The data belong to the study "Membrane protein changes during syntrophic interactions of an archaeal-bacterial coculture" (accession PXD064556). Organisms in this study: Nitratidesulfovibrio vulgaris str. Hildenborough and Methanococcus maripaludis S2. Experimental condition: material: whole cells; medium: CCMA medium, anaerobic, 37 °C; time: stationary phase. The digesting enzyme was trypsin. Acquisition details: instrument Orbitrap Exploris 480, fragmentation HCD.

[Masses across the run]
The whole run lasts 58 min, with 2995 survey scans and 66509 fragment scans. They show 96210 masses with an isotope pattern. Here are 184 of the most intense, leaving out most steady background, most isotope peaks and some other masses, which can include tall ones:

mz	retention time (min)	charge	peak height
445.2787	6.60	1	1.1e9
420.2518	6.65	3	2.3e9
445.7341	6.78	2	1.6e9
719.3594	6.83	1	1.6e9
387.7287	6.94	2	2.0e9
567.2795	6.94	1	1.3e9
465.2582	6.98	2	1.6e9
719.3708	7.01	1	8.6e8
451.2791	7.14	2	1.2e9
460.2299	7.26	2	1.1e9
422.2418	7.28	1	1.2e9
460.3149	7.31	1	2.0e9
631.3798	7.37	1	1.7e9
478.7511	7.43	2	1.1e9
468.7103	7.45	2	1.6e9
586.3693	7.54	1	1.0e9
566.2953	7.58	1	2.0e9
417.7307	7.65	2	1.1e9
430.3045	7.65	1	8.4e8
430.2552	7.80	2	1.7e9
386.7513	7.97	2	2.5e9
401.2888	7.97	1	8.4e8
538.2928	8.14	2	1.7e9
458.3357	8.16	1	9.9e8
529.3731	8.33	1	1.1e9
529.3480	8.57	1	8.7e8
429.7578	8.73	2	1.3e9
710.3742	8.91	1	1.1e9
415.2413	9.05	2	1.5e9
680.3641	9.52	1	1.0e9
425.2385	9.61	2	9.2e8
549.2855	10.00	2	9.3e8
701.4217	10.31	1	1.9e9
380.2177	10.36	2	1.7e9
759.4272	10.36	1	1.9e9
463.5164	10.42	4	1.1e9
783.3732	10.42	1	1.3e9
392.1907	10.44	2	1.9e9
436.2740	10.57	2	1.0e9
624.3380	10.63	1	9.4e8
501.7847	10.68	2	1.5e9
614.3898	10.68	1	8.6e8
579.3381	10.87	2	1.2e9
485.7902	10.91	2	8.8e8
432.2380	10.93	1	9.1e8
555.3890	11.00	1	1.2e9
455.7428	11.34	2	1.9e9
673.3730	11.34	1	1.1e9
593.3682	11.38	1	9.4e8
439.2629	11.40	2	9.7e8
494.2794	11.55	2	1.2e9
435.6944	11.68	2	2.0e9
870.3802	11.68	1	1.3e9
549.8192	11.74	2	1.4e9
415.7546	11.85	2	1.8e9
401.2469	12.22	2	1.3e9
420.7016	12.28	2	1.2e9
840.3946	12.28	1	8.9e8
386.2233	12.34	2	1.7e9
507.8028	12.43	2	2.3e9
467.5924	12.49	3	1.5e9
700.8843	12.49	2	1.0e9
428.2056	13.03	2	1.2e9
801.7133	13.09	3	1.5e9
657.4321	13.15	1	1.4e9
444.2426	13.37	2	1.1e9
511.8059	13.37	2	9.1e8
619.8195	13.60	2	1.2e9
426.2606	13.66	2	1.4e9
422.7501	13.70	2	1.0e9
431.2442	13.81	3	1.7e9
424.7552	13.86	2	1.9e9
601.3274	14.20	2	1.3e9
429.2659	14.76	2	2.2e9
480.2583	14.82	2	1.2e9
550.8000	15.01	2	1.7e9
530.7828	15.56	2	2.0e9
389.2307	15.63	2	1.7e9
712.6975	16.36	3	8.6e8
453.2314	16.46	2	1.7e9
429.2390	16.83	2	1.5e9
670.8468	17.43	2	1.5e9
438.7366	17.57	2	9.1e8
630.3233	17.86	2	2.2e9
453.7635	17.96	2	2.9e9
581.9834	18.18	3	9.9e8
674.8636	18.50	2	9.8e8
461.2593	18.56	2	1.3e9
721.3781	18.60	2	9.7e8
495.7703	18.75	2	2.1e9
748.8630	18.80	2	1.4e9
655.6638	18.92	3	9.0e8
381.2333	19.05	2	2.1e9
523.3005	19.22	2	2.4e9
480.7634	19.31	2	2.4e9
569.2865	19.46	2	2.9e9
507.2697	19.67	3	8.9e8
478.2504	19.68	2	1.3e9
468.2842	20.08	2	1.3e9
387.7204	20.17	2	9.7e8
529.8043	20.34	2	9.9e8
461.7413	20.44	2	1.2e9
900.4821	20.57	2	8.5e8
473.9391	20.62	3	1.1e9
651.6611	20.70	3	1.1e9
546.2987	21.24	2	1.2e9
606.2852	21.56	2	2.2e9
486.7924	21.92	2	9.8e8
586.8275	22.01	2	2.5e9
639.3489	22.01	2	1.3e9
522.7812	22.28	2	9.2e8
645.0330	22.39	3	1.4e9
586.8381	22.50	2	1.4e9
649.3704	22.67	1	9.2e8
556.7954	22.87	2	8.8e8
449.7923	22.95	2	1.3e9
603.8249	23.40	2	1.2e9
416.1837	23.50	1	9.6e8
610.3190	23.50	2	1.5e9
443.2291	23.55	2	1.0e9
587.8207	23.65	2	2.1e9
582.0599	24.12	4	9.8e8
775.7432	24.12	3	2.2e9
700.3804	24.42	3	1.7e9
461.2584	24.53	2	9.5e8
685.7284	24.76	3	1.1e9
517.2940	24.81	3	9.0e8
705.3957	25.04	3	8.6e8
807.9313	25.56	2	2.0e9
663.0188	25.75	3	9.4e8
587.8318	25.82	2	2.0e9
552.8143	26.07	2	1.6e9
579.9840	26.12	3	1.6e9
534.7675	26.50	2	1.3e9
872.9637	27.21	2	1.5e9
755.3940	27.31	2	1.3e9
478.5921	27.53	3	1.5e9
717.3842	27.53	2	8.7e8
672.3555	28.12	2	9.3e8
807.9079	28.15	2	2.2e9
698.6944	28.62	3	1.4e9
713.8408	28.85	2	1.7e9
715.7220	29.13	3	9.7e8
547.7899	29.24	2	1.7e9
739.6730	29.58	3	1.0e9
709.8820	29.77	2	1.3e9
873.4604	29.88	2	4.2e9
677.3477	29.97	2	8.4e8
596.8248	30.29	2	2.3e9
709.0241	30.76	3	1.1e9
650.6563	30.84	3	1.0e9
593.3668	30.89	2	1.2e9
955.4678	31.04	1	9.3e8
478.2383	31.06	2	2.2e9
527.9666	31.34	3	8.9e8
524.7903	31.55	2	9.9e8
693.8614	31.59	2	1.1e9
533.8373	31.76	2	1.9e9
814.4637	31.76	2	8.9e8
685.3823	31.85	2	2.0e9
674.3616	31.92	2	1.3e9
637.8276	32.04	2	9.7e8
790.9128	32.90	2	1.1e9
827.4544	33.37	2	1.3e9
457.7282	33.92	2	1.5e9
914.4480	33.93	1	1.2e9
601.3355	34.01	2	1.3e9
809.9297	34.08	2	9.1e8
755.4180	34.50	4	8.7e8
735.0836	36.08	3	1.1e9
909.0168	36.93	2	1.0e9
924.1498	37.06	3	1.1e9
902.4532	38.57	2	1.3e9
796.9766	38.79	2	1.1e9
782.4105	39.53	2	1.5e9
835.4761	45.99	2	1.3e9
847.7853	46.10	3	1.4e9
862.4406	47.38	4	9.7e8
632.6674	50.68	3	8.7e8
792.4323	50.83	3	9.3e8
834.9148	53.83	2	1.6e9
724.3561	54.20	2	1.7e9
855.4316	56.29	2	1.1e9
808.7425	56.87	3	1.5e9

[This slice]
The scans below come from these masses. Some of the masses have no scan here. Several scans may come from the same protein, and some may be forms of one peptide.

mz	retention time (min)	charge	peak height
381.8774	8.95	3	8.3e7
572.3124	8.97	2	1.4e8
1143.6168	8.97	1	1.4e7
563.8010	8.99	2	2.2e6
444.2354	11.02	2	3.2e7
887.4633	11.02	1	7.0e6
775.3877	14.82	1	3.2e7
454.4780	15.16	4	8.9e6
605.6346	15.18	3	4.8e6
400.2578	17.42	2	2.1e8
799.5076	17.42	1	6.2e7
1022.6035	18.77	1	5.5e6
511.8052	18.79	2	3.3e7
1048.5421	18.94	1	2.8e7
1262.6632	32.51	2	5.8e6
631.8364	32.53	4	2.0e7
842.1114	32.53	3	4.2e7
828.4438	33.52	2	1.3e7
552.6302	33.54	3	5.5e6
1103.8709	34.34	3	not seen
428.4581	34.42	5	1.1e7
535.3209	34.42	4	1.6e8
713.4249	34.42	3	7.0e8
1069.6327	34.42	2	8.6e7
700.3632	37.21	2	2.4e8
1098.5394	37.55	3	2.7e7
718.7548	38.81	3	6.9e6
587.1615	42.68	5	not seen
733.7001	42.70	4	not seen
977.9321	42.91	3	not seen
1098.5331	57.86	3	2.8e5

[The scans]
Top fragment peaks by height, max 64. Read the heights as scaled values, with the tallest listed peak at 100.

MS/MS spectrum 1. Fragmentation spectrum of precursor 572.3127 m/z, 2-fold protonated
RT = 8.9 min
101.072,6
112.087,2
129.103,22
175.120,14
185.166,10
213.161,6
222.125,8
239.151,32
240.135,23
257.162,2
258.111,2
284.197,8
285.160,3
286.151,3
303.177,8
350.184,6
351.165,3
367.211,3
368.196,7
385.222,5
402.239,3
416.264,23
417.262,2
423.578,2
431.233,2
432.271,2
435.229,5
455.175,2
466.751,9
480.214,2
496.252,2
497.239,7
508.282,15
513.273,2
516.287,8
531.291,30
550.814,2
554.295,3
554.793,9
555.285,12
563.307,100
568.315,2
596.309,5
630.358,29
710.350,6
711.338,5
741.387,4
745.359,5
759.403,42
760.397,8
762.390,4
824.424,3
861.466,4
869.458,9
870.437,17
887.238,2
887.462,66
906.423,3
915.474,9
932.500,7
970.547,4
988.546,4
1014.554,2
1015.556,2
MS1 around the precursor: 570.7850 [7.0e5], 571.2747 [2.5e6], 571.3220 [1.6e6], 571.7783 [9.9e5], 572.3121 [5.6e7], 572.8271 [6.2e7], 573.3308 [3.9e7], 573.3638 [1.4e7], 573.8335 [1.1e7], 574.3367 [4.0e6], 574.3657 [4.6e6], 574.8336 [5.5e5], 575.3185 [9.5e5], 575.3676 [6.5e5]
Peptide call: QKQEVDIQR 0.99
From: Iron-sulfur cluster-binding protein (DVU_3033, Q726S3, Nitratidesulfovibrio vulgaris)
Peak assignments:
mz,ion
101.072,a1
112.087,immonium R-17
175.120,y1
239.151,b2-18
240.135,b2-17
257.162,b2
258.111,QE internal
286.151,y2-17
303.177,y2
367.211,b3-18
368.196,b3-17
385.222,b3
416.264,y3
435.229,y7-18(2+)
496.252,b4-18
497.239,b4-17
508.282,y8(2+)
531.291,y4
563.307,prec-18(2+)
596.309,b5-17
630.358,y5
710.350,b6-18
711.338,b6-17
741.387,y6-18
759.403,y6
824.424,b7-17
869.458,y7-18
870.437,y7-17
887.462,y7
1015.556,y8

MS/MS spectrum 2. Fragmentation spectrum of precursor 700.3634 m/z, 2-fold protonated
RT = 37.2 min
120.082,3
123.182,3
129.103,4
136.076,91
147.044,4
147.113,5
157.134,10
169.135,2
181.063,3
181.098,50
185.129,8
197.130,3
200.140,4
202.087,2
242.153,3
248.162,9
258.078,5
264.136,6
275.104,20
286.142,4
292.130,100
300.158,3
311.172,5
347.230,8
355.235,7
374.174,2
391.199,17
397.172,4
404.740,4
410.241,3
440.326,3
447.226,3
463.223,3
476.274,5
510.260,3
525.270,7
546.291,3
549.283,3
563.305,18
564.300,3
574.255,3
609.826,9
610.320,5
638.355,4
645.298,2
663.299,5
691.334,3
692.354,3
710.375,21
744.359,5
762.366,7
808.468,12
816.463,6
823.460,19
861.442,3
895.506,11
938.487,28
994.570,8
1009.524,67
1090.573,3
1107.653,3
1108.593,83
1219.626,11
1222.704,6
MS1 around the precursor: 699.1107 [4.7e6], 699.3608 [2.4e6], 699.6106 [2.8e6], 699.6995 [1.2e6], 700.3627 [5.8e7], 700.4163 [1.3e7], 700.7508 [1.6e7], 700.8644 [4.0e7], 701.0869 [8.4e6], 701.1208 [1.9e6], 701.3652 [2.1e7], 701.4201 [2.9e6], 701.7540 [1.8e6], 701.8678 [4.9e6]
Peptide call: YQVADLFSEVTK 0.99
From: Iron-sulfur cluster-binding protein (DVU_3033, Q726S3, Nitratidesulfovibrio vulgaris)
Peak assignments:
mz,ion
120.082,immonium F
129.103,y1-18
136.076,immonium Y
147.113,y1
248.162,y2
264.136,a2
275.104,b2-17
286.142,VAD internal
292.130,b2
300.158,ADL internal
347.230,y3
374.174,b3-17
391.199,b3
447.226,ADLF internal
463.223,DLFS internal
476.274,y4
546.291,y10-17(2+)
563.305,y5
609.826,y11-18(2+)
610.320,y11-17(2+)
710.375,y6
823.460,y7
938.487,y8
1009.524,y9
1090.573,y10-18
1108.593,y10
1219.626,y11-17
Probable second peptide in the scan: AILGLPVNVDIVSPGASHVIK (3+, m/z 700.42): b2 185.129, b4 355.235, y8 808.468, y9 895.506, y10 994.570, y11 1107.653

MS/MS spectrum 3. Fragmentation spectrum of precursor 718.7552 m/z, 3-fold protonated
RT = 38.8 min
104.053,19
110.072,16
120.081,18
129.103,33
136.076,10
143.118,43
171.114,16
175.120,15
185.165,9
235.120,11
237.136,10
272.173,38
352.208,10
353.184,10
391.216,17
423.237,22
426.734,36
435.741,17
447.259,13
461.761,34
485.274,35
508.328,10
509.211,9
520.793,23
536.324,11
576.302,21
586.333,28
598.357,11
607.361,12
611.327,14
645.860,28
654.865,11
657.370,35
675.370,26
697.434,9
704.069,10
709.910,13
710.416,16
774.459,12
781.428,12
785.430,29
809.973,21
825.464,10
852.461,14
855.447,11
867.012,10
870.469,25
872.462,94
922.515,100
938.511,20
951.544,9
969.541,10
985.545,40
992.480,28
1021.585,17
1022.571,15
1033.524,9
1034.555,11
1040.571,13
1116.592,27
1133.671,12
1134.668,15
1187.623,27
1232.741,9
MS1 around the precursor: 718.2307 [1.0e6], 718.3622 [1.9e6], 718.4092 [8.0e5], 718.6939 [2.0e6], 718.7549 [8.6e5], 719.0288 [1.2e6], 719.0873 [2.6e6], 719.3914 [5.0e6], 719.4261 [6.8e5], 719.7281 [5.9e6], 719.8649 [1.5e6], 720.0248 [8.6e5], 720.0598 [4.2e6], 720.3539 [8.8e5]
Peptide call: VH(ox)VALAGLDKLVPTLHDALR 0.55 or anything else 0.45
From: Iron-sulfur cluster-binding protein (DVU_3033, Q726S3, Nitratidesulfovibrio vulgaris), if the peptide is right
Peak assignments:
mz,ion
110.072,immonium H
175.120,y1
235.120,b2-18
423.237,b4
461.761,y8(2+)
508.328,a5
536.324,b5
607.361,b6
611.327,y5
774.459,y14(2+)
809.973,y15(2+)
825.464,y7
922.515,y8
1021.585,y9
1133.671,b11
1134.668,y10
1232.741,b12

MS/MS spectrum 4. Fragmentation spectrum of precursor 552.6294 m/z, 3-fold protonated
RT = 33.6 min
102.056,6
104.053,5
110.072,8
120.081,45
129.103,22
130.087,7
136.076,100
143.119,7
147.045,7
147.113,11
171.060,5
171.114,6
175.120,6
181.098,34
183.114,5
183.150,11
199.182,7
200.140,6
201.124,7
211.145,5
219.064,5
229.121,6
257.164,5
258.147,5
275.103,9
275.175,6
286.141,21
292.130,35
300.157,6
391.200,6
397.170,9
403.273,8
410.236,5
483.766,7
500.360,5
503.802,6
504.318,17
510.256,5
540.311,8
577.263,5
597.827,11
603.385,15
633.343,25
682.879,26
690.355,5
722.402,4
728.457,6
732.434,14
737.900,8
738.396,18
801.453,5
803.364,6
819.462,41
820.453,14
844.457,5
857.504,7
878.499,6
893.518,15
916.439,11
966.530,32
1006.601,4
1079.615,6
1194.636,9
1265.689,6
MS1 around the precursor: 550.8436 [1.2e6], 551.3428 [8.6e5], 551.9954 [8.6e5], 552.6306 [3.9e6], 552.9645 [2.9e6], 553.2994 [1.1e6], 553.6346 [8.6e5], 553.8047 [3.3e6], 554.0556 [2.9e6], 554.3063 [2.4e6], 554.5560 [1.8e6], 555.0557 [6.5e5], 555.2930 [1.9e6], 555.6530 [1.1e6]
Compared with scan 2, this peptide measures about 256.15 Da heavier. Recurring here: scan 2's b2, b3 and y1. Moved by the same mass: that scan's y2 to 504.318 (y4 here), y3 to 603.385 (y5 here), y4 to 732.434 (y6 here), y5 to 819.462 (y7 here), y6 to 966.530 (y8 here).
Peptide call: YQVADLFSEVTKQK 0.99
From: Iron-sulfur cluster-binding protein (DVU_3033, Q726S3, Nitratidesulfovibrio vulgaris)
Peak assignments:
mz,ion
102.056,immonium E
120.081,immonium F
129.103,y1-18
130.087,y1-17
136.076,immonium Y
143.119,VA-28 internal
147.113,y1
171.114,VA internal
183.114,VT-18 internal
201.124,VT internal
229.121,DL internal
257.164,y2-18
258.147,y2-17
275.103,b2-17
275.175,y2
286.141,VAD internal
292.130,b2
300.157,ADL internal
391.200,b3
403.273,y3
410.236,y7(2+)
483.766,y8(2+)
504.318,y4
540.311,y9(2+)
577.263,b5
597.827,y10(2+)
603.385,y5
633.343,y11(2+)
682.879,y12(2+)
690.355,b6
732.434,y6
737.900,y13-18(2+)
738.396,y13-17(2+)
801.453,y7-18
819.462,y7
966.530,y8
1079.615,y9
1194.636,y10
1265.689,y11

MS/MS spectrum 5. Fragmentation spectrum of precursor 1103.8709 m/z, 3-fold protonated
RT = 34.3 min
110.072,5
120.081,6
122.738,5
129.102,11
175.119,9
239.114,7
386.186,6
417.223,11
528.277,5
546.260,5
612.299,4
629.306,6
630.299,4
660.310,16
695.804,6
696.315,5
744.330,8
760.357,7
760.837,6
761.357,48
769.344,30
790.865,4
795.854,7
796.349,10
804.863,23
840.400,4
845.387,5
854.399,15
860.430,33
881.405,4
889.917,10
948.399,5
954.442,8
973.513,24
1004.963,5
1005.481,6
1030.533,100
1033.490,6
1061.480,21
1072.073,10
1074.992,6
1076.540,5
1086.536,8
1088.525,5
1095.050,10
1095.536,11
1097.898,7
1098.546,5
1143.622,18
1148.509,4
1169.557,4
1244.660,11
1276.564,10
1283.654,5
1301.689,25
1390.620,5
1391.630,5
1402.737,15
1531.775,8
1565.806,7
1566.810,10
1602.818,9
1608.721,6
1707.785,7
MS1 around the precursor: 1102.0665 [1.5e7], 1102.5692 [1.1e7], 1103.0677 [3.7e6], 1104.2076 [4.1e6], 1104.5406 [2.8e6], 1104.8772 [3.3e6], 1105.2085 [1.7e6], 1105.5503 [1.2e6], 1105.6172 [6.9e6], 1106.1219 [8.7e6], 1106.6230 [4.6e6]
Peptide call: THFATADM(ox)GISGANFAVAETGTIGLVTNEGNAR 0.99
From: Iron-sulfur cluster-binding protein (DVU_3033, Q726S3, Nitratidesulfovibrio vulgaris)
Peak assignments:
mz,ion
110.072,immonium H
120.081,immonium F
175.119,y1
239.114,b2
386.186,b3
417.223,y4
546.260,y5
629.306,b6
660.310,y6
695.804,b14(2+)
744.330,b7
760.837,b15-17(2+)
761.357,y7
769.344,b15(2+)
795.854,b16-18(2+)
796.349,b16-17(2+)
804.863,b16(2+)
845.387,b17-18(2+)
854.399,b17(2+)
860.430,y8
881.405,b18-17(2+)
889.917,b18(2+)
948.399,b9
954.442,b19(2+)
973.513,y9
1004.963,b20(2+)
1030.533,y10
1033.490,b21(2+)
1061.480,b10
1074.992,b22-18(2+)
1143.622,y11
1148.509,b11
1244.660,y12
1276.564,b13
1283.654,y26(2+)
1301.689,y13
1390.620,b14
1391.630,b14 13C
1402.737,y14
1531.775,y15
1602.818,y16
1608.721,b16
1707.785,b17

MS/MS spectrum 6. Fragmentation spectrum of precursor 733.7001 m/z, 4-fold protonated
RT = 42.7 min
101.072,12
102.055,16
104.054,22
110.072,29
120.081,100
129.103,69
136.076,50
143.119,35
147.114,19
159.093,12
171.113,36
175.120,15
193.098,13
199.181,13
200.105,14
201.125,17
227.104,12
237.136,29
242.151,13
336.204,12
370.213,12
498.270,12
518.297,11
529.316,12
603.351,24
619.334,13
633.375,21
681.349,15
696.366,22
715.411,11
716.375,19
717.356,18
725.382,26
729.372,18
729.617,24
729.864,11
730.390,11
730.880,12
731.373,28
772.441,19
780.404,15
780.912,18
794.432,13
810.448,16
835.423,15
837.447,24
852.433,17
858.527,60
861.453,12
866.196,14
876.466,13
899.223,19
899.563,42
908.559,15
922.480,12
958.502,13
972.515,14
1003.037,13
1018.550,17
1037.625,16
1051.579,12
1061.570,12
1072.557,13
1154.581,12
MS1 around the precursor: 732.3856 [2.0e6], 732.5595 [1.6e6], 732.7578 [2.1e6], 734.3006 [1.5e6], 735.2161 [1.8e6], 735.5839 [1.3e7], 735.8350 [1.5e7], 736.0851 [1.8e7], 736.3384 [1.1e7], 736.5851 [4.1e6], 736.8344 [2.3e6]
Peptide call: VHVALAGLDKLVPTLHDALRSLKVLPR 0.60 or anything else 0.40
From: Iron-sulfur cluster-binding protein (DVU_3033, Q726S3, Nitratidesulfovibrio vulgaris), if the peptide is right
Peak assignments:
mz,ion
110.072,immonium H
175.120,y1
237.136,b2
336.204,b3
858.527,y15(2+)
866.196,y24(3+)
899.223,y25(3+)
899.563,y25(3+) 13C

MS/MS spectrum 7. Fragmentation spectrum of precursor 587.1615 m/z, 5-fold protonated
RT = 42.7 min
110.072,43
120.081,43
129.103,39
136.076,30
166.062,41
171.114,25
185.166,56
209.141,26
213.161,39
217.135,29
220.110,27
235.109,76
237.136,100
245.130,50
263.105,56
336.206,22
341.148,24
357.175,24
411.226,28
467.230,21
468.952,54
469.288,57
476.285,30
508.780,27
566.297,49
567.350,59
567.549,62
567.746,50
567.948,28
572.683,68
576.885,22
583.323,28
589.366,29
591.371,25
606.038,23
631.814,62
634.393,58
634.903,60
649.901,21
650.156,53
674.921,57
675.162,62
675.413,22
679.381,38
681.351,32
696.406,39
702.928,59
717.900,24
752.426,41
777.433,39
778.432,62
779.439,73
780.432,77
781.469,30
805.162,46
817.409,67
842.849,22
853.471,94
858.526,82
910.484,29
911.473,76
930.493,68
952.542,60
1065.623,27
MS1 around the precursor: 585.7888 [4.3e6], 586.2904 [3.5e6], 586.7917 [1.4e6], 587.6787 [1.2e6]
Peptide call: VHVALAGLDKLVPTLHDALRSLKVLPR 0.90
From: Iron-sulfur cluster-binding protein (DVU_3033, Q726S3, Nitratidesulfovibrio vulgaris)
Peak assignments:
mz,ion
110.072,immonium H
209.141,a2
237.136,b2
336.206,b3
468.952,y12(3+)
469.288,y12(3+) 13C
567.350,y26(5+)
567.549,y26(5+) 13C
567.746,y26(5+) 13C2
567.948,y26(5+) 13C3
572.683,y15(3+)
576.885,y10(2+)
591.371,b6
634.393,y11(2+)
702.928,y12(2+)
858.526,y15(2+)

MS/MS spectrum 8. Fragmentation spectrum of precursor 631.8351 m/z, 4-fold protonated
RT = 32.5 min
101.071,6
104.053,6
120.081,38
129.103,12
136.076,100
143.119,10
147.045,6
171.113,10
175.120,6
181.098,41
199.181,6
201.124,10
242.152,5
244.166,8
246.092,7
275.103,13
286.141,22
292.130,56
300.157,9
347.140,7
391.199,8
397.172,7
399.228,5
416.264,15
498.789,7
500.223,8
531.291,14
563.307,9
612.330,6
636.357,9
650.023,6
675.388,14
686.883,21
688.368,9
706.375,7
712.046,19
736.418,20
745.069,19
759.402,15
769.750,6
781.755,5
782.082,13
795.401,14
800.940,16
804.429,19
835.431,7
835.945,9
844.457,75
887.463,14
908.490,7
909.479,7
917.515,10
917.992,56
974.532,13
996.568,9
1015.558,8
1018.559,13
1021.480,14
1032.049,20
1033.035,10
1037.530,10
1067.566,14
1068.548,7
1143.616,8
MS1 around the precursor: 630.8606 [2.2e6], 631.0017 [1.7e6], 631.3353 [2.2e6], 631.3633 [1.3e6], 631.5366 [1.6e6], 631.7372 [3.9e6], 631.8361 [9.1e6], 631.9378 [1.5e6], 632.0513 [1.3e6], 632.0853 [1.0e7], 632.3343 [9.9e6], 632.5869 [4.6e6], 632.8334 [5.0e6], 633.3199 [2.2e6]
Relative to scan 4, the neutral mass is about 868.44 Da heavier. Recurring here: scan 4's b2 and b3. Moved by the same mass, divided by the ion's charge: that scan's y1 to 1015.558 (y8 here), y2 to 1143.616 (y9 here), y7(2+) to 844.457 (y14(2+) here), y8(2+) to 917.992 (y15(2+) here), y9(2+) to 974.532 (y16(2+) here).
Peptide call: YQVADLFSEVTKQKQEVDIQR 0.99
From: Iron-sulfur cluster-binding protein (DVU_3033, Q726S3, Nitratidesulfovibrio vulgaris)
Peak assignments:
mz,ion
101.071,immonium Q
120.081,immonium F
136.076,immonium Y
143.119,VA-28 internal
171.113,VA internal
175.120,y1
201.124,VT internal
242.152,IQ internal
275.103,b2-17
286.141,VAD internal
292.130,b2
300.157,ADL internal
391.199,b3
399.228,VADL internal
416.264,y3
531.291,y4
563.307,y14(3+)
612.330,y15(3+)
636.357,y10(2+)
650.023,y16(3+)
686.883,y11(2+)
688.368,y17(3+)
712.046,y18(3+)
736.418,y12(2+)
745.069,y19(3+)
759.402,y6
800.940,y13(2+)
835.945,y14-17(2+)
844.457,y14(2+)
887.463,y7
909.479,y15-17(2+)
917.992,y15(2+)
974.532,y16(2+)
1015.558,y8
1032.049,y17(2+)
1067.566,y18(2+)
1143.616,y9

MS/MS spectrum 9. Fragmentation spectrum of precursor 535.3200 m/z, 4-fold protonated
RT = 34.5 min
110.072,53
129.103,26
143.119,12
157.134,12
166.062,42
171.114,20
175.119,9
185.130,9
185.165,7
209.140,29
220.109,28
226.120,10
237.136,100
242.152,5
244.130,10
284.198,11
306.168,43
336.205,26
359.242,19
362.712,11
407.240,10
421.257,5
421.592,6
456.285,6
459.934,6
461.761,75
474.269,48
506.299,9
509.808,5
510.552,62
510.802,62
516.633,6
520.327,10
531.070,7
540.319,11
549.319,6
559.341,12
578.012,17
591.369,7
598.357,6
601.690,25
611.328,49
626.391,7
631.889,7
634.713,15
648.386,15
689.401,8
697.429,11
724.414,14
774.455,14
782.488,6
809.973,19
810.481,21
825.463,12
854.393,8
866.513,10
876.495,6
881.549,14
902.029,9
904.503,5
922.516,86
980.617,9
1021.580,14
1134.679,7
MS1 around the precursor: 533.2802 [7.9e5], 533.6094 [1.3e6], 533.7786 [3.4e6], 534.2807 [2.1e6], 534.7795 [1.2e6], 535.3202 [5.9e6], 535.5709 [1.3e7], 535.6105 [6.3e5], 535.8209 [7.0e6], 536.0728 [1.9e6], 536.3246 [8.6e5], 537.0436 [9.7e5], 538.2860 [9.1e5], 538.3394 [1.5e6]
Against scan 7, this peptide measures about 793.52 Da lighter. Recurring here: scan 7's b2, b3 and b6. Shifted by that mass, divided by the ion's charge: that scan's y12(2+) to 306.168 (y5(2+) here), y15(2+) to 461.761 (y8(2+) here).
Peptide call: VHVALAGLDKLVPTLHDALR 0.99
From: Iron-sulfur cluster-binding protein (DVU_3033, Q726S3, Nitratidesulfovibrio vulgaris)
Peak assignments:
mz,ion
110.072,immonium H
143.119,VA-28 internal
157.134,AL-28 internal
171.114,VA internal
175.119,y1
185.130,AL internal
209.140,a2
237.136,b2
242.152,LAG internal
244.130,DK internal
284.198,VAL internal
306.168,y5(2+)
336.205,b3
359.242,y3
362.712,y6(2+)
407.240,b4
421.257,HVAL internal
421.592,y11(3+)
456.285,DKLV internal
459.934,y12(3+)
461.761,y8(2+)
474.269,y4
510.552,y19(4+)
510.802,y19(4+) 13C
516.633,y14(3+)
520.327,b5
531.070,prec-17(4+)
540.319,y15(3+)
559.341,b11(2+)
578.012,y16(3+)
591.369,b6
601.690,y17(3+)
611.328,y5
631.889,y11(2+)
634.713,y18(3+)
648.386,b7
689.401,y12(2+)
724.414,y6
774.455,y14(2+)
809.973,y15(2+)
810.481,y15(2+) 13C
825.463,y7
866.513,y16(2+)
876.495,b9
902.029,y17(2+)
904.503,y8-18
922.516,y8
1021.580,y9
1134.679,y10

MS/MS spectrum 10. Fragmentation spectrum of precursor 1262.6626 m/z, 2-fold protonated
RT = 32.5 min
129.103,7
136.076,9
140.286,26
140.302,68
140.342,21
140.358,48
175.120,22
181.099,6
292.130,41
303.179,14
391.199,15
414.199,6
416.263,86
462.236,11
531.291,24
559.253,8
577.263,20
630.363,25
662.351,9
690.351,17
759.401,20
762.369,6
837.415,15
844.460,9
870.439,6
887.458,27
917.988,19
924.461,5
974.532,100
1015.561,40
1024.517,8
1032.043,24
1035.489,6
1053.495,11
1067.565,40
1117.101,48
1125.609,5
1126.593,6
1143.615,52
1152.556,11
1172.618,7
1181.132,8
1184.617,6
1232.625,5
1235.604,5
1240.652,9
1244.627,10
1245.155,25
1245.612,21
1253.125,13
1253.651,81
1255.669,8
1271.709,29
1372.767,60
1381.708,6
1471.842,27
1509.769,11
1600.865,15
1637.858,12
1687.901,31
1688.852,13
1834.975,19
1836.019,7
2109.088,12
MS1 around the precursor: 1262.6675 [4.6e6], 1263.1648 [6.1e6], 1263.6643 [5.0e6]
The same neutral mass as scan 8, in a different charge state and at about the same time. Recurring here: that scan's y7, y8, y9, y14(2+), y15(2+), y16(2+), y17(2+) and y18(2+).
Peptide call: YQVADLFSEVTKQKQEVDIQR 0.99
From: Iron-sulfur cluster-binding protein (DVU_3033, Q726S3, Nitratidesulfovibrio vulgaris)
Peak assignments:
mz,ion
136.076,immonium Y
175.120,y1
292.130,b2
303.179,y2
391.199,b3
414.199,QVAD internal
416.263,y3
462.236,b4
531.291,y4
559.253,b5-18
577.263,b5
630.363,y5
662.351,a6
690.351,b6
759.401,y6
837.415,b7
844.460,y14(2+)
870.439,y7-17
887.458,y7
917.988,y15(2+)
924.461,b8
974.532,y16(2+)
1015.561,y8
1032.043,y17(2+)
1035.489,b9-18
1053.495,b9
1067.565,y18(2+)
1117.101,y19(2+)
1125.609,y9-18
1126.593,y9-17
1143.615,y9
1152.556,b10
1172.618,y20-17(2+)
1181.132,y20(2+)
1235.604,b11-18
1253.651,prec-18(2+)
1271.709,y10
1372.767,y11
1381.708,b12
1471.842,y12
1509.769,b13
1600.865,y13
1637.858,b14
1687.901,y14
1834.975,y15
2109.088,b18

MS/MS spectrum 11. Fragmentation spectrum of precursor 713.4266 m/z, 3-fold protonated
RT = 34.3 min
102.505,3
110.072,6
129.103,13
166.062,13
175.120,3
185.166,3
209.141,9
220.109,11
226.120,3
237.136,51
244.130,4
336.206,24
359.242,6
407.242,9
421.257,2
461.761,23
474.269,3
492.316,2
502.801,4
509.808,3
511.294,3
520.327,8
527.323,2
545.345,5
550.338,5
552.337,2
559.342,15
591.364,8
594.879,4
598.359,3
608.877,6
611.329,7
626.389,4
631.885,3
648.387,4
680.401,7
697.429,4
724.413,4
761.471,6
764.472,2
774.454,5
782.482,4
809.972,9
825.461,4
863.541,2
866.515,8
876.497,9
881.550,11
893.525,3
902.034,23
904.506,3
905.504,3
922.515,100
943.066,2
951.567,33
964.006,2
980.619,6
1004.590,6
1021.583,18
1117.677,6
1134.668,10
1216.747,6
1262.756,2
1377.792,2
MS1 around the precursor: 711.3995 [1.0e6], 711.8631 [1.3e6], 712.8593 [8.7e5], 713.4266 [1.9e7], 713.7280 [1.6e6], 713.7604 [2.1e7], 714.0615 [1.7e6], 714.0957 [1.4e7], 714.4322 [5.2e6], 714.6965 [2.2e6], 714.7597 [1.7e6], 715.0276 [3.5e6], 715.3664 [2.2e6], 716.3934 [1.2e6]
Same neutral mass as scan 9, at another charge and at about the same time. Recurring here: that scan's y8(2+), y9, y10, y11(2+), y14(2+), y15(2+), y16(2+) and y17(2+).
Peptide call: VHVALAGLDKLVPTLHDALR 0.99
From: Iron-sulfur cluster-binding protein (DVU_3033, Q726S3, Nitratidesulfovibrio vulgaris)
Peak assignments:
mz,ion
110.072,immonium H
175.120,y1
209.141,a2
237.136,b2
244.130,DK internal
336.206,b3
359.242,y3
407.242,b4
421.257,HVAL internal
461.761,y8(2+)
474.269,y4
502.801,b10(2+)
511.294,y9(2+)
520.327,b5
550.338,b11-18(2+)
559.342,b11(2+)
591.364,b6
608.877,b12(2+)
611.329,y5
631.885,y11(2+)
648.387,b7
680.401,y19(3+)
724.413,y6
761.471,b8
764.472,b15(2+)
774.454,y14(2+)
809.972,y15(2+)
825.461,y7
866.515,y16(2+)
876.497,b9
893.525,y17-17(2+)
902.034,y17(2+)
904.506,y8-18
922.515,y8
951.567,y18(2+)
1004.590,b10
1021.583,y9
1117.677,b11
1134.668,y10
1216.747,b12
1262.756,y11
1377.792,y12

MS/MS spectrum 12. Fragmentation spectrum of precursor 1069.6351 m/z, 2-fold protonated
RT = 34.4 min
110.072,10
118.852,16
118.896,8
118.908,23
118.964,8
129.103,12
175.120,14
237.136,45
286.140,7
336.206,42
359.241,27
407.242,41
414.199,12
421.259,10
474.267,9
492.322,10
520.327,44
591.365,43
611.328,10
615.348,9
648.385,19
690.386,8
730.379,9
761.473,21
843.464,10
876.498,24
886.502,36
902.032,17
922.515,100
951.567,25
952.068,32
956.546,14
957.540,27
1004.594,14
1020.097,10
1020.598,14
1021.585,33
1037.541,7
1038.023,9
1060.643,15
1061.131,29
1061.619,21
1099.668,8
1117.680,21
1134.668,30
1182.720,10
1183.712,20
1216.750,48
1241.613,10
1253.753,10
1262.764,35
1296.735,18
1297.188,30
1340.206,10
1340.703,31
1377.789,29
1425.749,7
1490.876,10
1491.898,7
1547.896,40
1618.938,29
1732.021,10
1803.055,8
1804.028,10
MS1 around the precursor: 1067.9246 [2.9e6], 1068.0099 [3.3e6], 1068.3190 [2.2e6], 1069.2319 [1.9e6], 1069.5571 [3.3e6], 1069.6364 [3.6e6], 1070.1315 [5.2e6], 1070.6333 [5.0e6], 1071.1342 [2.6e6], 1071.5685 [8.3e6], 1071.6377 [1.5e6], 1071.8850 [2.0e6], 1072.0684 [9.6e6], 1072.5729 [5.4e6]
The same neutral mass as scan 11, at another charge and at about the same time. Shared peaks include scan 11's y5, y8, y9, y10, y11, y12, y17(2+) and y18(2+).
Peptide call: VHVALAGLDKLVPTLHDALR 0.99
From: Iron-sulfur cluster-binding protein (DVU_3033, Q726S3, Nitratidesulfovibrio vulgaris)
Peak assignments:
mz,ion
110.072,immonium H
175.120,y1
237.136,b2
286.140,GLD internal
336.206,b3
359.241,y3
407.242,b4
421.259,HVAL internal
474.267,y4
520.327,b5
591.365,b6
611.328,y5
648.385,b7
761.473,b8
876.498,b9
902.032,y17(2+)
922.515,y8
951.567,y18(2+)
952.068,y18(2+) 13C
1004.594,b10
1020.097,y19(2+)
1020.598,y19(2+) 13C
1021.585,y9
1099.668,b11-18
1117.680,b11
1134.668,y10
1216.750,b12
1262.764,y11
1377.789,y12
1490.876,y13
1547.896,y14
1618.938,y15
1732.021,y16
1803.055,y17

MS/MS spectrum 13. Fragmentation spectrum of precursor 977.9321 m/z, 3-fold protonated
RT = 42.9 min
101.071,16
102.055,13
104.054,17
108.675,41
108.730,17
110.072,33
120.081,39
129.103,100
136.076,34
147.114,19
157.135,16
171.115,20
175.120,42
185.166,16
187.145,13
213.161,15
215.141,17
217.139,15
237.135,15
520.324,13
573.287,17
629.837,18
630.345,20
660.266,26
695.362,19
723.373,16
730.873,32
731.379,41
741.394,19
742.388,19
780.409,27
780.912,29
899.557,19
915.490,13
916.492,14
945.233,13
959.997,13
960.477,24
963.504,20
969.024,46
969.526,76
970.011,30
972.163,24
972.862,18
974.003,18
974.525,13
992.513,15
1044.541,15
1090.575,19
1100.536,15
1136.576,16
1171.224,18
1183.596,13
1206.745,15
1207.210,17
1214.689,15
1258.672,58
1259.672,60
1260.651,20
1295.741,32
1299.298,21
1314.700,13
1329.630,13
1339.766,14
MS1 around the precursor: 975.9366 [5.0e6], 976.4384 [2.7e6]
Against scan 11, this peptide measures about 793.52 Da heavier. Recurring here: that scan's b2, b5 and y1. Shifted by that mass, divided by the ion's charge: scan 11's y14(2+) to 1171.224 (y21(2+) here), y15(2+) to 1206.745 (y22(2+) here).
Peptide call: VHVALAGLDKLVPTLHDALRSLKVLPR 0.60 or anything else 0.40
From: Iron-sulfur cluster-binding protein (DVU_3033, Q726S3, Nitratidesulfovibrio vulgaris), if the peptide is right
Peak assignments:
mz,ion
110.072,immonium H
175.120,y1
237.135,b2
520.324,b5
899.557,y16-17(2+)
1171.224,y21(2+)
1206.745,y22(2+)

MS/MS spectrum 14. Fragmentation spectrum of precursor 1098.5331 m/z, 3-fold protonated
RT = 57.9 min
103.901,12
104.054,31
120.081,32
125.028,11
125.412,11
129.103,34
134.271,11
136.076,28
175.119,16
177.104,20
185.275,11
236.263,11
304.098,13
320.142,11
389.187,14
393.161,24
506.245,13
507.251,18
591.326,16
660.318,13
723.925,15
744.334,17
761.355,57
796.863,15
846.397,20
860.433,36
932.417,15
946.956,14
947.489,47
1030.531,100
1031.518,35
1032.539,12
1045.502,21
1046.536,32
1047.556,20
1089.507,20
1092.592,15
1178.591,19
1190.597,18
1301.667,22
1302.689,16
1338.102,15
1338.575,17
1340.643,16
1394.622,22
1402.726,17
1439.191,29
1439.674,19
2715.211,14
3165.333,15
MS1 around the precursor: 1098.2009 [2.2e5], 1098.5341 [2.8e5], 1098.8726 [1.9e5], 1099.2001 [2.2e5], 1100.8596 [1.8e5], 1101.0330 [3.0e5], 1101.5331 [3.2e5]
Compared with scan 5, this peptide measures about 16.01 Da lighter. The peaks in common include scan 5's b7, y1, y6, y7, y8, y10, y13 and y14. Shifted by that mass, divided by the ion's charge: that scan's b16(2+) to 796.863, b17(2+) to 846.397.
Peptide call: THFATADMGISGANFAVAETGTIGLVTNEGNAR 0.90
From: Iron-sulfur cluster-binding protein (DVU_3033, Q726S3, Nitratidesulfovibrio vulgaris)
Peak assignments:
mz,ion
104.054,immonium M
120.081,immonium F
175.119,y1
304.098,DMG internal
389.187,MGIS internal
507.251,y10-17(2+)
660.318,y6
744.334,b7
761.355,y7
796.863,b16(2+)
846.397,b17(2+)
860.433,y8
1030.531,y10
1301.667,y13
1402.726,y14
1439.191,b29(2+)

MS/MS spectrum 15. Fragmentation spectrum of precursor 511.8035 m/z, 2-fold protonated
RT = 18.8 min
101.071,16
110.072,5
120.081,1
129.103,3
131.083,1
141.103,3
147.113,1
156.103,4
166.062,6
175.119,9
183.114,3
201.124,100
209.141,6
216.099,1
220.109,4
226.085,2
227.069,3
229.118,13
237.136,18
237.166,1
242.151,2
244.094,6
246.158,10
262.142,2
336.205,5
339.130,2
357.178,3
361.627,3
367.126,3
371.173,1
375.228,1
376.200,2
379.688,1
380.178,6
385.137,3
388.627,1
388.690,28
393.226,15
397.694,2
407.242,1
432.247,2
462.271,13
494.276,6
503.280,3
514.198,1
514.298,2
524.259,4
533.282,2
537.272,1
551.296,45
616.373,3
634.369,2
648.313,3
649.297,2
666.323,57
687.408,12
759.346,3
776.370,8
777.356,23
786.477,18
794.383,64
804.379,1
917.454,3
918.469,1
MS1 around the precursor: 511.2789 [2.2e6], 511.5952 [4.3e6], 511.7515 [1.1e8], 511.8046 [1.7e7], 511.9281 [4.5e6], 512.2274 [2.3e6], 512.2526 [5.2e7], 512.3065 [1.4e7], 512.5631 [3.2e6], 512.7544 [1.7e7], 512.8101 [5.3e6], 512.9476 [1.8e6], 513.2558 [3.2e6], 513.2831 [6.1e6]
Compared with scan 9, this peptide measures about 1115.66 Da lighter. The peaks in common include that scan's b2, b3 and b4.
Peptide call: VHVALAGLDK 0.90
From: Iron-sulfur cluster-binding protein (DVU_3033, Q726S3, Nitratidesulfovibrio vulgaris)
Peak assignments:
mz,ion
110.072,immonium H
129.103,y1-18
147.113,y1
209.141,a2
237.136,b2
262.142,y2
336.205,b3
375.228,y3
407.242,b4
432.247,y4
462.271,y9(2+)
503.280,y5
616.373,y6
687.408,y7
786.477,y8

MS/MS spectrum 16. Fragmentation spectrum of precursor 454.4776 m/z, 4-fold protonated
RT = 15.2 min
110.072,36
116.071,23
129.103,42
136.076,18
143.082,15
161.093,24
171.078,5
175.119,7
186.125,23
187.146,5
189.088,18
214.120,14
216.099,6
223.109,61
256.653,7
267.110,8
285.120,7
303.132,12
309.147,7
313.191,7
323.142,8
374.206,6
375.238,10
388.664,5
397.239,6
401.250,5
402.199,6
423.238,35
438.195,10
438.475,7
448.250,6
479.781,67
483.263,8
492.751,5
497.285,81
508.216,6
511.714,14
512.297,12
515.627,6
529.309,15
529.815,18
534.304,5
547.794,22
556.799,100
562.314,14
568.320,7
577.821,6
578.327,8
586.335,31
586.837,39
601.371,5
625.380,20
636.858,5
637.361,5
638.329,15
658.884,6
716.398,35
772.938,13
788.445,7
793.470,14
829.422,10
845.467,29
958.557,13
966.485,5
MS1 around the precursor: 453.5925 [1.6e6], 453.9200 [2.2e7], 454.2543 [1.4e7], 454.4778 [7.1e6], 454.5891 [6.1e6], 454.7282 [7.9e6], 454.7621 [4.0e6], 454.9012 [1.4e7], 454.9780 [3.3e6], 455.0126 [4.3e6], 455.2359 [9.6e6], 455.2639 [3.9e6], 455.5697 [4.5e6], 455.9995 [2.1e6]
Peptide call: HEGPSHMVM(ox)PAIHLSR 0.95
From: Iron-sulfur cluster-binding protein (DVU_3033, Q726S3, Nitratidesulfovibrio vulgaris)
Peak assignments:
mz,ion
110.072,immonium H
175.119,y1
256.653,y4(2+)
267.110,b2
313.191,y5(2+)
323.142,b6(2+)
375.238,y3
388.664,b7(2+)
397.239,y7(2+)
438.195,b8(2+)
438.475,prec-64(4+)
508.216,b5
511.714,b9(2+)
512.297,y4
625.380,y5
793.470,y7
Probable second peptide in the scan: STNVLGYKPQPR (3+, m/z 453.92): b2 189.088, b3 303.132, b4 402.199, y4 497.285, y6 788.445, y7 845.467, y8 958.557

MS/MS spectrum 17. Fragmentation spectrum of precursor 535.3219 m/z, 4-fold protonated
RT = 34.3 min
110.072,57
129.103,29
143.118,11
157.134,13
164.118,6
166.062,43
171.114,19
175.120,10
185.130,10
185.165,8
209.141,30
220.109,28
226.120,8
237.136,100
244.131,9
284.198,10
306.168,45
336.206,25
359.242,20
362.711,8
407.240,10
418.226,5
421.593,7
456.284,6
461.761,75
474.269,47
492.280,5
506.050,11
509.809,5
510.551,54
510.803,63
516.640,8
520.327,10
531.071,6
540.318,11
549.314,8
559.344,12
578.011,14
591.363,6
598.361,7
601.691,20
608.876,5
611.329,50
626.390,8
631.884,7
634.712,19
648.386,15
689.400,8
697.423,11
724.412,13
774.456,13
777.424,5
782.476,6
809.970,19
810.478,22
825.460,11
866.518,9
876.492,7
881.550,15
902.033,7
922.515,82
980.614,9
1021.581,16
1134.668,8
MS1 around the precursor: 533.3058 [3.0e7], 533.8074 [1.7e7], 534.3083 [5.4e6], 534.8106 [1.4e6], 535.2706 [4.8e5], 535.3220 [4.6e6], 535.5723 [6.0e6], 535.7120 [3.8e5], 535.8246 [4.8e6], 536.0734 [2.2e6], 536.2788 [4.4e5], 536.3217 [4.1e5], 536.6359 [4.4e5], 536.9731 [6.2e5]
Same neutral mass as scan 11, in a different charge state and at about the same time. Shared peaks include scan 11's y8(2+), y9, y10, y11(2+), y14(2+), y15(2+), y16(2+) and y17(2+).
Peptide call: VHVALAGLDKLVPTLHDALR 0.99
From: Iron-sulfur cluster-binding protein (DVU_3033, Q726S3, Nitratidesulfovibrio vulgaris)
Peak assignments:
mz,ion
110.072,immonium H
143.118,VA-28 internal
157.134,AL-28 internal
171.114,VA internal
175.120,y1
185.130,AL internal
209.141,a2
237.136,b2
244.131,DK internal
284.198,VAL internal
306.168,y5(2+)
336.206,b3
359.242,y3
362.711,y6(2+)
407.240,b4
421.593,y11(3+)
456.284,DKLV internal
461.761,y8(2+)
474.269,y4
510.551,y19(4+)
510.803,y19(4+) 13C
516.640,y14(3+)
520.327,b5
540.318,y15(3+)
559.344,b11(2+)
578.011,y16(3+)
591.363,b6
601.691,y17(3+)
608.876,b12(2+)
611.329,y5
631.884,y11(2+)
634.712,y18(3+)
648.386,b7
689.400,y12(2+)
724.412,y6
774.456,y14(2+)
809.970,y15(2+)
810.478,y15(2+) 13C
825.460,y7
866.518,y16(2+)
876.492,b9
902.033,y17(2+)
922.515,y8
1021.581,y9
1134.668,y10

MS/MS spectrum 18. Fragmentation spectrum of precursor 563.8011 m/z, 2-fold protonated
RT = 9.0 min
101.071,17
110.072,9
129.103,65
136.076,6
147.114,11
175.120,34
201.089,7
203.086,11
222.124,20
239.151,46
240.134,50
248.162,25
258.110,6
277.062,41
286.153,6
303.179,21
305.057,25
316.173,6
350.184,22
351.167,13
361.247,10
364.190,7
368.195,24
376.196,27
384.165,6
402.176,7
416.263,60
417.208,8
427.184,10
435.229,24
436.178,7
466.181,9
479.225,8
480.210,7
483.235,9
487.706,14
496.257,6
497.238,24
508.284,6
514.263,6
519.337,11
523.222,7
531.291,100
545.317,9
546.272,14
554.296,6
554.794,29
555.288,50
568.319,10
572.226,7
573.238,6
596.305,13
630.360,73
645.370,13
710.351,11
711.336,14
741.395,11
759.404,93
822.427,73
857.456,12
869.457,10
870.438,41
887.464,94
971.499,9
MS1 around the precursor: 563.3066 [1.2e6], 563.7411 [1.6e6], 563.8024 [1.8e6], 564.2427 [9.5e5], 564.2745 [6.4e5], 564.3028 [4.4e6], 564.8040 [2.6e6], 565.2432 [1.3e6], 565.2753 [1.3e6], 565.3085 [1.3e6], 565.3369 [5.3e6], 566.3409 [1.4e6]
Compared with scan 1, the neutral mass is about 17.02 Da lighter. Shared peaks include that scan's y1, y2, y3, y4, y5, y6, y7 and y8(2+). Shifted by that mass: that scan's b2 to 240.134, b3 to 368.195.
Peptide call: (pyro)-QKQEVDIQR 0.99
From: Iron-sulfur cluster-binding protein (DVU_3033, Q726S3, Nitratidesulfovibrio vulgaris)
Peak assignments:
mz,ion
101.071,immonium Q
175.120,y1
222.124,b2-18
240.134,b2
258.110,QE internal
286.153,y2-17
303.179,y2
350.184,b3-18
351.167,b3-17
368.195,b3
416.263,y3
435.229,y7-18(2+)
479.225,b4-18
480.210,b4-17
497.238,b4
508.284,y8(2+)
514.263,y4-17
531.291,y4
554.794,prec-18(2+)
555.288,prec-17(2+)
596.305,b5
630.360,y5
711.336,b6
741.395,y6-18
759.404,y6
869.457,y7-18
870.438,y7-17
887.464,y7

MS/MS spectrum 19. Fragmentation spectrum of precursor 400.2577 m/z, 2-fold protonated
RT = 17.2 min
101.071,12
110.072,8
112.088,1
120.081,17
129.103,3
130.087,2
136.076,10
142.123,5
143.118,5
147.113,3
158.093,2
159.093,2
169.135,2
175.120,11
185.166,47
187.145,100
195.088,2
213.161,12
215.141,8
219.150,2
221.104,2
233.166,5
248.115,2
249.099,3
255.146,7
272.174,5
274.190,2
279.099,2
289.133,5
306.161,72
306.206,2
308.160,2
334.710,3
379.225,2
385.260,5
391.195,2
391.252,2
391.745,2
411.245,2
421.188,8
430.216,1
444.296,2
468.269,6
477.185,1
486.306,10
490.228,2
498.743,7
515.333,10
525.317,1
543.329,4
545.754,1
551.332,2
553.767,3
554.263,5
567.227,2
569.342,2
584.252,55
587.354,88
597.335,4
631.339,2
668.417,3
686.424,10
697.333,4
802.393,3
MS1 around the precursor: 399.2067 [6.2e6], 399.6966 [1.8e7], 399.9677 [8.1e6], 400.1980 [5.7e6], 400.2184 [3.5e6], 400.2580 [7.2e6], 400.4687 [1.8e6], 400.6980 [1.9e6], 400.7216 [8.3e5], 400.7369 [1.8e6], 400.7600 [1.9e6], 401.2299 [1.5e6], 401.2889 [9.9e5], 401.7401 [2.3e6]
Peptide call: LVTTLPR 0.99
From: Iron-sulfur cluster-binding protein (DVU_3033, Q726S3, Nitratidesulfovibrio vulgaris)
Peak assignments:
mz,ion
112.088,immonium R-17
158.093,y1-17
175.120,y1
185.166,a2
213.161,b2
255.146,y2-17
272.174,y2
334.710,y6-18(2+)
385.260,y3
391.252,prec-18(2+)
391.745,prec-17(2+)
486.306,y4
569.342,y5-18
587.354,y5
668.417,y6-18
686.424,y6

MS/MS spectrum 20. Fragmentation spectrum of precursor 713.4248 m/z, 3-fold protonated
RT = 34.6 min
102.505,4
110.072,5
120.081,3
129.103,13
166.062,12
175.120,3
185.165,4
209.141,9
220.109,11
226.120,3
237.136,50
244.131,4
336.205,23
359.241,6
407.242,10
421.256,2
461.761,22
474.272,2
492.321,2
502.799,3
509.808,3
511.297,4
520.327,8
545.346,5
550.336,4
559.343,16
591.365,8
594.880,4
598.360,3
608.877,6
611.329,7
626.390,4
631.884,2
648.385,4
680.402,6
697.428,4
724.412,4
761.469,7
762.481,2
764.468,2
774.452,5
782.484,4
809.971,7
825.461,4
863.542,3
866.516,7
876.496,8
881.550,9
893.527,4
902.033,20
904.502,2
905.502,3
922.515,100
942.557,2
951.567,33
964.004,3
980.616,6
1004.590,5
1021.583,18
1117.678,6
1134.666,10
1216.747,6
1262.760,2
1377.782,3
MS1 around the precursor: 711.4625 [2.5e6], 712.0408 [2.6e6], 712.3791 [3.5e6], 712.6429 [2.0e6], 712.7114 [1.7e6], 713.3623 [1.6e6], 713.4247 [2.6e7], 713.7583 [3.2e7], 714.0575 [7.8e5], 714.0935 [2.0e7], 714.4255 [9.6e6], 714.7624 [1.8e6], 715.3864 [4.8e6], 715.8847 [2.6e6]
Same neutral mass as scan 9, in a different charge state and at about the same time. Recurring here: that scan's y8(2+), y9, y10, y11(2+), y14(2+), y15(2+), y16(2+) and y17(2+).
Peptide call: VHVALAGLDKLVPTLHDALR 0.99
From: Iron-sulfur cluster-binding protein (DVU_3033, Q726S3, Nitratidesulfovibrio vulgaris)
Peak assignments:
mz,ion
110.072,immonium H
175.120,y1
209.141,a2
237.136,b2
244.131,DK internal
336.205,b3
359.241,y3
407.242,b4
421.256,HVAL internal
461.761,y8(2+)
474.272,y4
502.799,b10(2+)
511.297,y9(2+)
520.327,b5
550.336,b11-18(2+)
559.343,b11(2+)
591.365,b6
608.877,b12(2+)
611.329,y5
631.884,y11(2+)
648.385,b7
680.402,y19(3+)
724.412,y6
761.469,b8
764.468,b15(2+)
774.452,y14(2+)
809.971,y15(2+)
825.461,y7
866.516,y16(2+)
876.496,b9
902.033,y17(2+)
904.502,y8-18
922.515,y8
942.557,y18-18(2+)
951.567,y18(2+)
1004.590,b10
1021.583,y9
1117.678,b11
1134.666,y10
1216.747,b12
1262.760,y11
1377.782,y12

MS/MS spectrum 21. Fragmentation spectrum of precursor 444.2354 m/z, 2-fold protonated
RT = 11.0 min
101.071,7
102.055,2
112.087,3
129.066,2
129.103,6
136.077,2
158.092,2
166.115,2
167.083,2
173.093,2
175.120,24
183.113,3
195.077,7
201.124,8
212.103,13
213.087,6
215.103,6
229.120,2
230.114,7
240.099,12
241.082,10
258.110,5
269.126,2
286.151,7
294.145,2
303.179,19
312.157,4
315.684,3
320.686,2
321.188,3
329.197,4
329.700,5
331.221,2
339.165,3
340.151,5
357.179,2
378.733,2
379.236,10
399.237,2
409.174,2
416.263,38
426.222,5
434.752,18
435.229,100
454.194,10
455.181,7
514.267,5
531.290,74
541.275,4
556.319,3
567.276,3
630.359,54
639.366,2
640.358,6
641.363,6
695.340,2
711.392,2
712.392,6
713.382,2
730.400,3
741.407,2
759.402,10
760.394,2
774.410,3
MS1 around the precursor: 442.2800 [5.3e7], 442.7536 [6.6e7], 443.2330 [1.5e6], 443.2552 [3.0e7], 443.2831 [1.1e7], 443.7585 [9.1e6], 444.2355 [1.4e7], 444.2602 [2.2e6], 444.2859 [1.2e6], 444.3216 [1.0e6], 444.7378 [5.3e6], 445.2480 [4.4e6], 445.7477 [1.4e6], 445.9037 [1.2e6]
Compared with scan 1, this peptide measures about 256.15 Da lighter. The peaks in common include that scan's y1, y2, y3, y4, y5 and y6.
Peptide call: QEVDIQR 0.99
From: Iron-sulfur cluster-binding protein (DVU_3033, Q726S3, Nitratidesulfovibrio vulgaris)
Peak assignments:
mz,ion
101.071,a1
102.055,immonium E
112.087,immonium R-17
158.092,y1-17
175.120,y1
201.124,EV-28 internal
215.103,VD internal
229.120,EV internal
230.114,a2
240.099,b2-18
241.082,b2-17
258.110,b2
286.151,y2-17
303.179,y2
315.684,y5(2+)
339.165,b3-18
340.151,b3-17
357.179,b3
399.237,y3-17
416.263,y3
435.229,prec-18(2+)
454.194,b4-18
455.181,b4-17
514.267,y4-17
531.290,y4
567.276,b5-18
630.359,y5
695.340,b6-18
759.402,y6

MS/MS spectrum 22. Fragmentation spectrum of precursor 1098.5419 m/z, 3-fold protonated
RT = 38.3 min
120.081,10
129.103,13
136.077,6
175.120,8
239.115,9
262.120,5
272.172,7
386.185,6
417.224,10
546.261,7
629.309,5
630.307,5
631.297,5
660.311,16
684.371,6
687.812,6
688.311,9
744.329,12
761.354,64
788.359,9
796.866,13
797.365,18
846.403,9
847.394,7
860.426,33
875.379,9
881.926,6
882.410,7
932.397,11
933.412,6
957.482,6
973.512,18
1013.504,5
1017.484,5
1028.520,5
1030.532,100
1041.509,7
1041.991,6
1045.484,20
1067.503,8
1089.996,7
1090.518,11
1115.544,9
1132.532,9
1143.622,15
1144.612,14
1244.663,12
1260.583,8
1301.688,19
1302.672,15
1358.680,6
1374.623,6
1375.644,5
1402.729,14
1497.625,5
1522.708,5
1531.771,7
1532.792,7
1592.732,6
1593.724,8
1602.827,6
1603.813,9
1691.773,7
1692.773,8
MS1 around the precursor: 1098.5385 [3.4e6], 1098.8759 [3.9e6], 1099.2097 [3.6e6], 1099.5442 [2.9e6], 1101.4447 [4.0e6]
The same precursor as scan 14, but 20 min earlier. The peaks in common include scan 14's b17(2+), y1, y6, y7, y8, y10, y13 and y14.
Peptide call: THFATADMGISGANFAVAETGTIGLVTNEGNAR 0.99
From: Iron-sulfur cluster-binding protein (DVU_3033, Q726S3, Nitratidesulfovibrio vulgaris)
Peak assignments:
mz,ion
120.081,immonium F
175.120,y1
239.115,b2
262.120,NF internal
386.185,b3
417.224,y4
546.261,y5
629.309,b6
660.311,y6
687.812,b14(2+)
688.311,b14(2+) 13C
744.329,b7
761.354,y7
788.359,b16-17(2+)
796.866,b16(2+)
797.365,b16(2+) 13C
846.403,b17(2+)
860.426,y8
875.379,b8
881.926,b18(2+)
932.397,b9
973.512,y9
1013.504,y10-17
1017.484,a10
1030.532,y10
1045.484,b10
1067.503,b22-17(2+)
1132.532,b11
1143.622,y11
1244.663,y12
1260.583,b13
1301.688,y13
1374.623,b14
1402.729,y14
1531.771,y15
1592.732,b16
1593.724,b16 13C
1602.827,y16
1691.773,b17
1692.773,b17 13C

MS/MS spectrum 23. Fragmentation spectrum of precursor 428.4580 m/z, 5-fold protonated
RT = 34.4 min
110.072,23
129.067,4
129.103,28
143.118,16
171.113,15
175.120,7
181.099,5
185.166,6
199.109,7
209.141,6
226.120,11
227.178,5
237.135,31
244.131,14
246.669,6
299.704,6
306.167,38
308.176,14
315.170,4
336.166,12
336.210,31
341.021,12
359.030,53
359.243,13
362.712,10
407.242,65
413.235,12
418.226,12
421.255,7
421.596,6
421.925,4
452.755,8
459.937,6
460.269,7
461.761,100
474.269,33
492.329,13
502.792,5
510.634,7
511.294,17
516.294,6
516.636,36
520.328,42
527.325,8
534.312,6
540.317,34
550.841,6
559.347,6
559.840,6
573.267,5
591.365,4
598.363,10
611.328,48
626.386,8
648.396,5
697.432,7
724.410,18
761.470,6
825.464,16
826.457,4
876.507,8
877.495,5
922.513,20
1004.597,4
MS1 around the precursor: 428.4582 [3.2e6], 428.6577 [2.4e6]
The same neutral mass as scan 20, in a different charge state and at about the same time. Recurring here: that scan's y3, y4, y5, y6, y7, y8, y8(2+) and y9(2+).
Peptide call: VHVALAGLDKLVPTLHDALR 0.99
From: Iron-sulfur cluster-binding protein (DVU_3033, Q726S3, Nitratidesulfovibrio vulgaris)
Peak assignments:
mz,ion
110.072,immonium H
129.067,AG internal
143.118,VA-28 internal
171.113,VA internal
175.120,y1
181.099,PT-18 internal
199.109,PT internal
209.141,a2
237.135,b2
244.131,DK internal
306.167,y5(2+)
308.176,y8(3+)
336.210,b3
359.243,y3
362.712,y6(2+)
407.242,b4
413.235,y7(2+)
421.255,HVAL internal
421.596,y11(3+)
452.755,y8-18(2+)
459.937,y12(3+)
460.269,y12(3+) 13C
461.761,y8(2+)
474.269,y4
492.329,a5
511.294,y9(2+)
516.636,y14(3+)
520.328,b5
540.317,y15(3+)
559.347,b11(2+)
591.365,b6
611.328,y5
648.396,b13-18(2+)
724.410,y6
761.470,b8
825.464,y7
876.507,b9
922.513,y8
1004.597,b10

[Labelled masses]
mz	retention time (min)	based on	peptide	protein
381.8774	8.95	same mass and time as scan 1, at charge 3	QKQEVDIQR	Iron-sulfur cluster-binding protein (Q726S3)
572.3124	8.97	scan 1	QKQEVDIQR	Iron-sulfur cluster-binding protein (Q726S3)
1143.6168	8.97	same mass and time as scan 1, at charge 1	QKQEVDIQR	Iron-sulfur cluster-binding protein (Q726S3)
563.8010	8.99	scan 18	(pyro)-QKQEVDIQR	Iron-sulfur cluster-binding protein (Q726S3)
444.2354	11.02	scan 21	QEVDIQR	Iron-sulfur cluster-binding protein (Q726S3)
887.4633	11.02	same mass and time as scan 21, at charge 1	QEVDIQR	Iron-sulfur cluster-binding protein (Q726S3)
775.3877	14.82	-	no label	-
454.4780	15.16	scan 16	HEGPSHMVM(ox)PAIHLSR	Iron-sulfur cluster-binding protein (Q726S3)
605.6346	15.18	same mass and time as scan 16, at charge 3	HEGPSHMVM(ox)PAIHLSR	Iron-sulfur cluster-binding protein (Q726S3)
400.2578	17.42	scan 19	LVTTLPR	Iron-sulfur cluster-binding protein (Q726S3)
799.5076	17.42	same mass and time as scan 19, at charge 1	LVTTLPR	Iron-sulfur cluster-binding protein (Q726S3)
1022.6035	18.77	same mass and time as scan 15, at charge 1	VHVALAGLDK	Iron-sulfur cluster-binding protein (Q726S3)
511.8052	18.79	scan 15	VHVALAGLDK	Iron-sulfur cluster-binding protein (Q726S3)
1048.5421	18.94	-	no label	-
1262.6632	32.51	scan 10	YQVADLFSEVTKQKQEVDIQR	Iron-sulfur cluster-binding protein (Q726S3)
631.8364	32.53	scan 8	YQVADLFSEVTKQKQEVDIQR	Iron-sulfur cluster-binding protein (Q726S3)
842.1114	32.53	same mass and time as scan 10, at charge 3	YQVADLFSEVTKQKQEVDIQR	Iron-sulfur cluster-binding protein (Q726S3)
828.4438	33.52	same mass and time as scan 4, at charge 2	YQVADLFSEVTKQK	Iron-sulfur cluster-binding protein (Q726S3)
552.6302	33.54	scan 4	YQVADLFSEVTKQK	Iron-sulfur cluster-binding protein (Q726S3)
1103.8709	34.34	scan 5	THFATADM(ox)GISGANFAVAETGTIGLVTNEGNAR	Iron-sulfur cluster-binding protein (Q726S3)
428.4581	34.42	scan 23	VHVALAGLDKLVPTLHDALR	Iron-sulfur cluster-binding protein (Q726S3)
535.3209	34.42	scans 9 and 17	VHVALAGLDKLVPTLHDALR	Iron-sulfur cluster-binding protein (Q726S3)
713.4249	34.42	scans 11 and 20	VHVALAGLDKLVPTLHDALR	Iron-sulfur cluster-binding protein (Q726S3)
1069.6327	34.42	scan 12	VHVALAGLDKLVPTLHDALR	Iron-sulfur cluster-binding protein (Q726S3)
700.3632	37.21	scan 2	YQVADLFSEVTK	Iron-sulfur cluster-binding protein (Q726S3)
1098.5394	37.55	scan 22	THFATADMGISGANFAVAETGTIGLVTNEGNAR	Iron-sulfur cluster-binding protein (Q726S3)
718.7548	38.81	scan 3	VH(ox)VALAGLDKLVPTLHDALR (uncertain)	Iron-sulfur cluster-binding protein (Q726S3), if the peptide is right
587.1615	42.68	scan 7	VHVALAGLDKLVPTLHDALRSLKVLPR	Iron-sulfur cluster-binding protein (Q726S3)
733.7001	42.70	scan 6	VHVALAGLDKLVPTLHDALRSLKVLPR (uncertain)	Iron-sulfur cluster-binding protein (Q726S3), if the peptide is right
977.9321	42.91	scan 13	VHVALAGLDKLVPTLHDALRSLKVLPR (uncertain)	Iron-sulfur cluster-binding protein (Q726S3), if the peptide is right
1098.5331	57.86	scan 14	THFATADMGISGANFAVAETGTIGLVTNEGNAR	Iron-sulfur cluster-binding protein (Q726S3)

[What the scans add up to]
- Scans 1, 2, 4, 5, 7, 8, 9, 10, 11, 12, 14, 15, 16, 17, 18, 19, 20, 21, 22 and 23: 11 peptides of Iron-sulfur cluster-binding protein (DVU_3033, Q726S3, Nitratidesulfovibrio vulgaris). These scans cover residues 146-182 and 193-259 of its 717 residues. Scans 3, 6 and 13 may belong here too.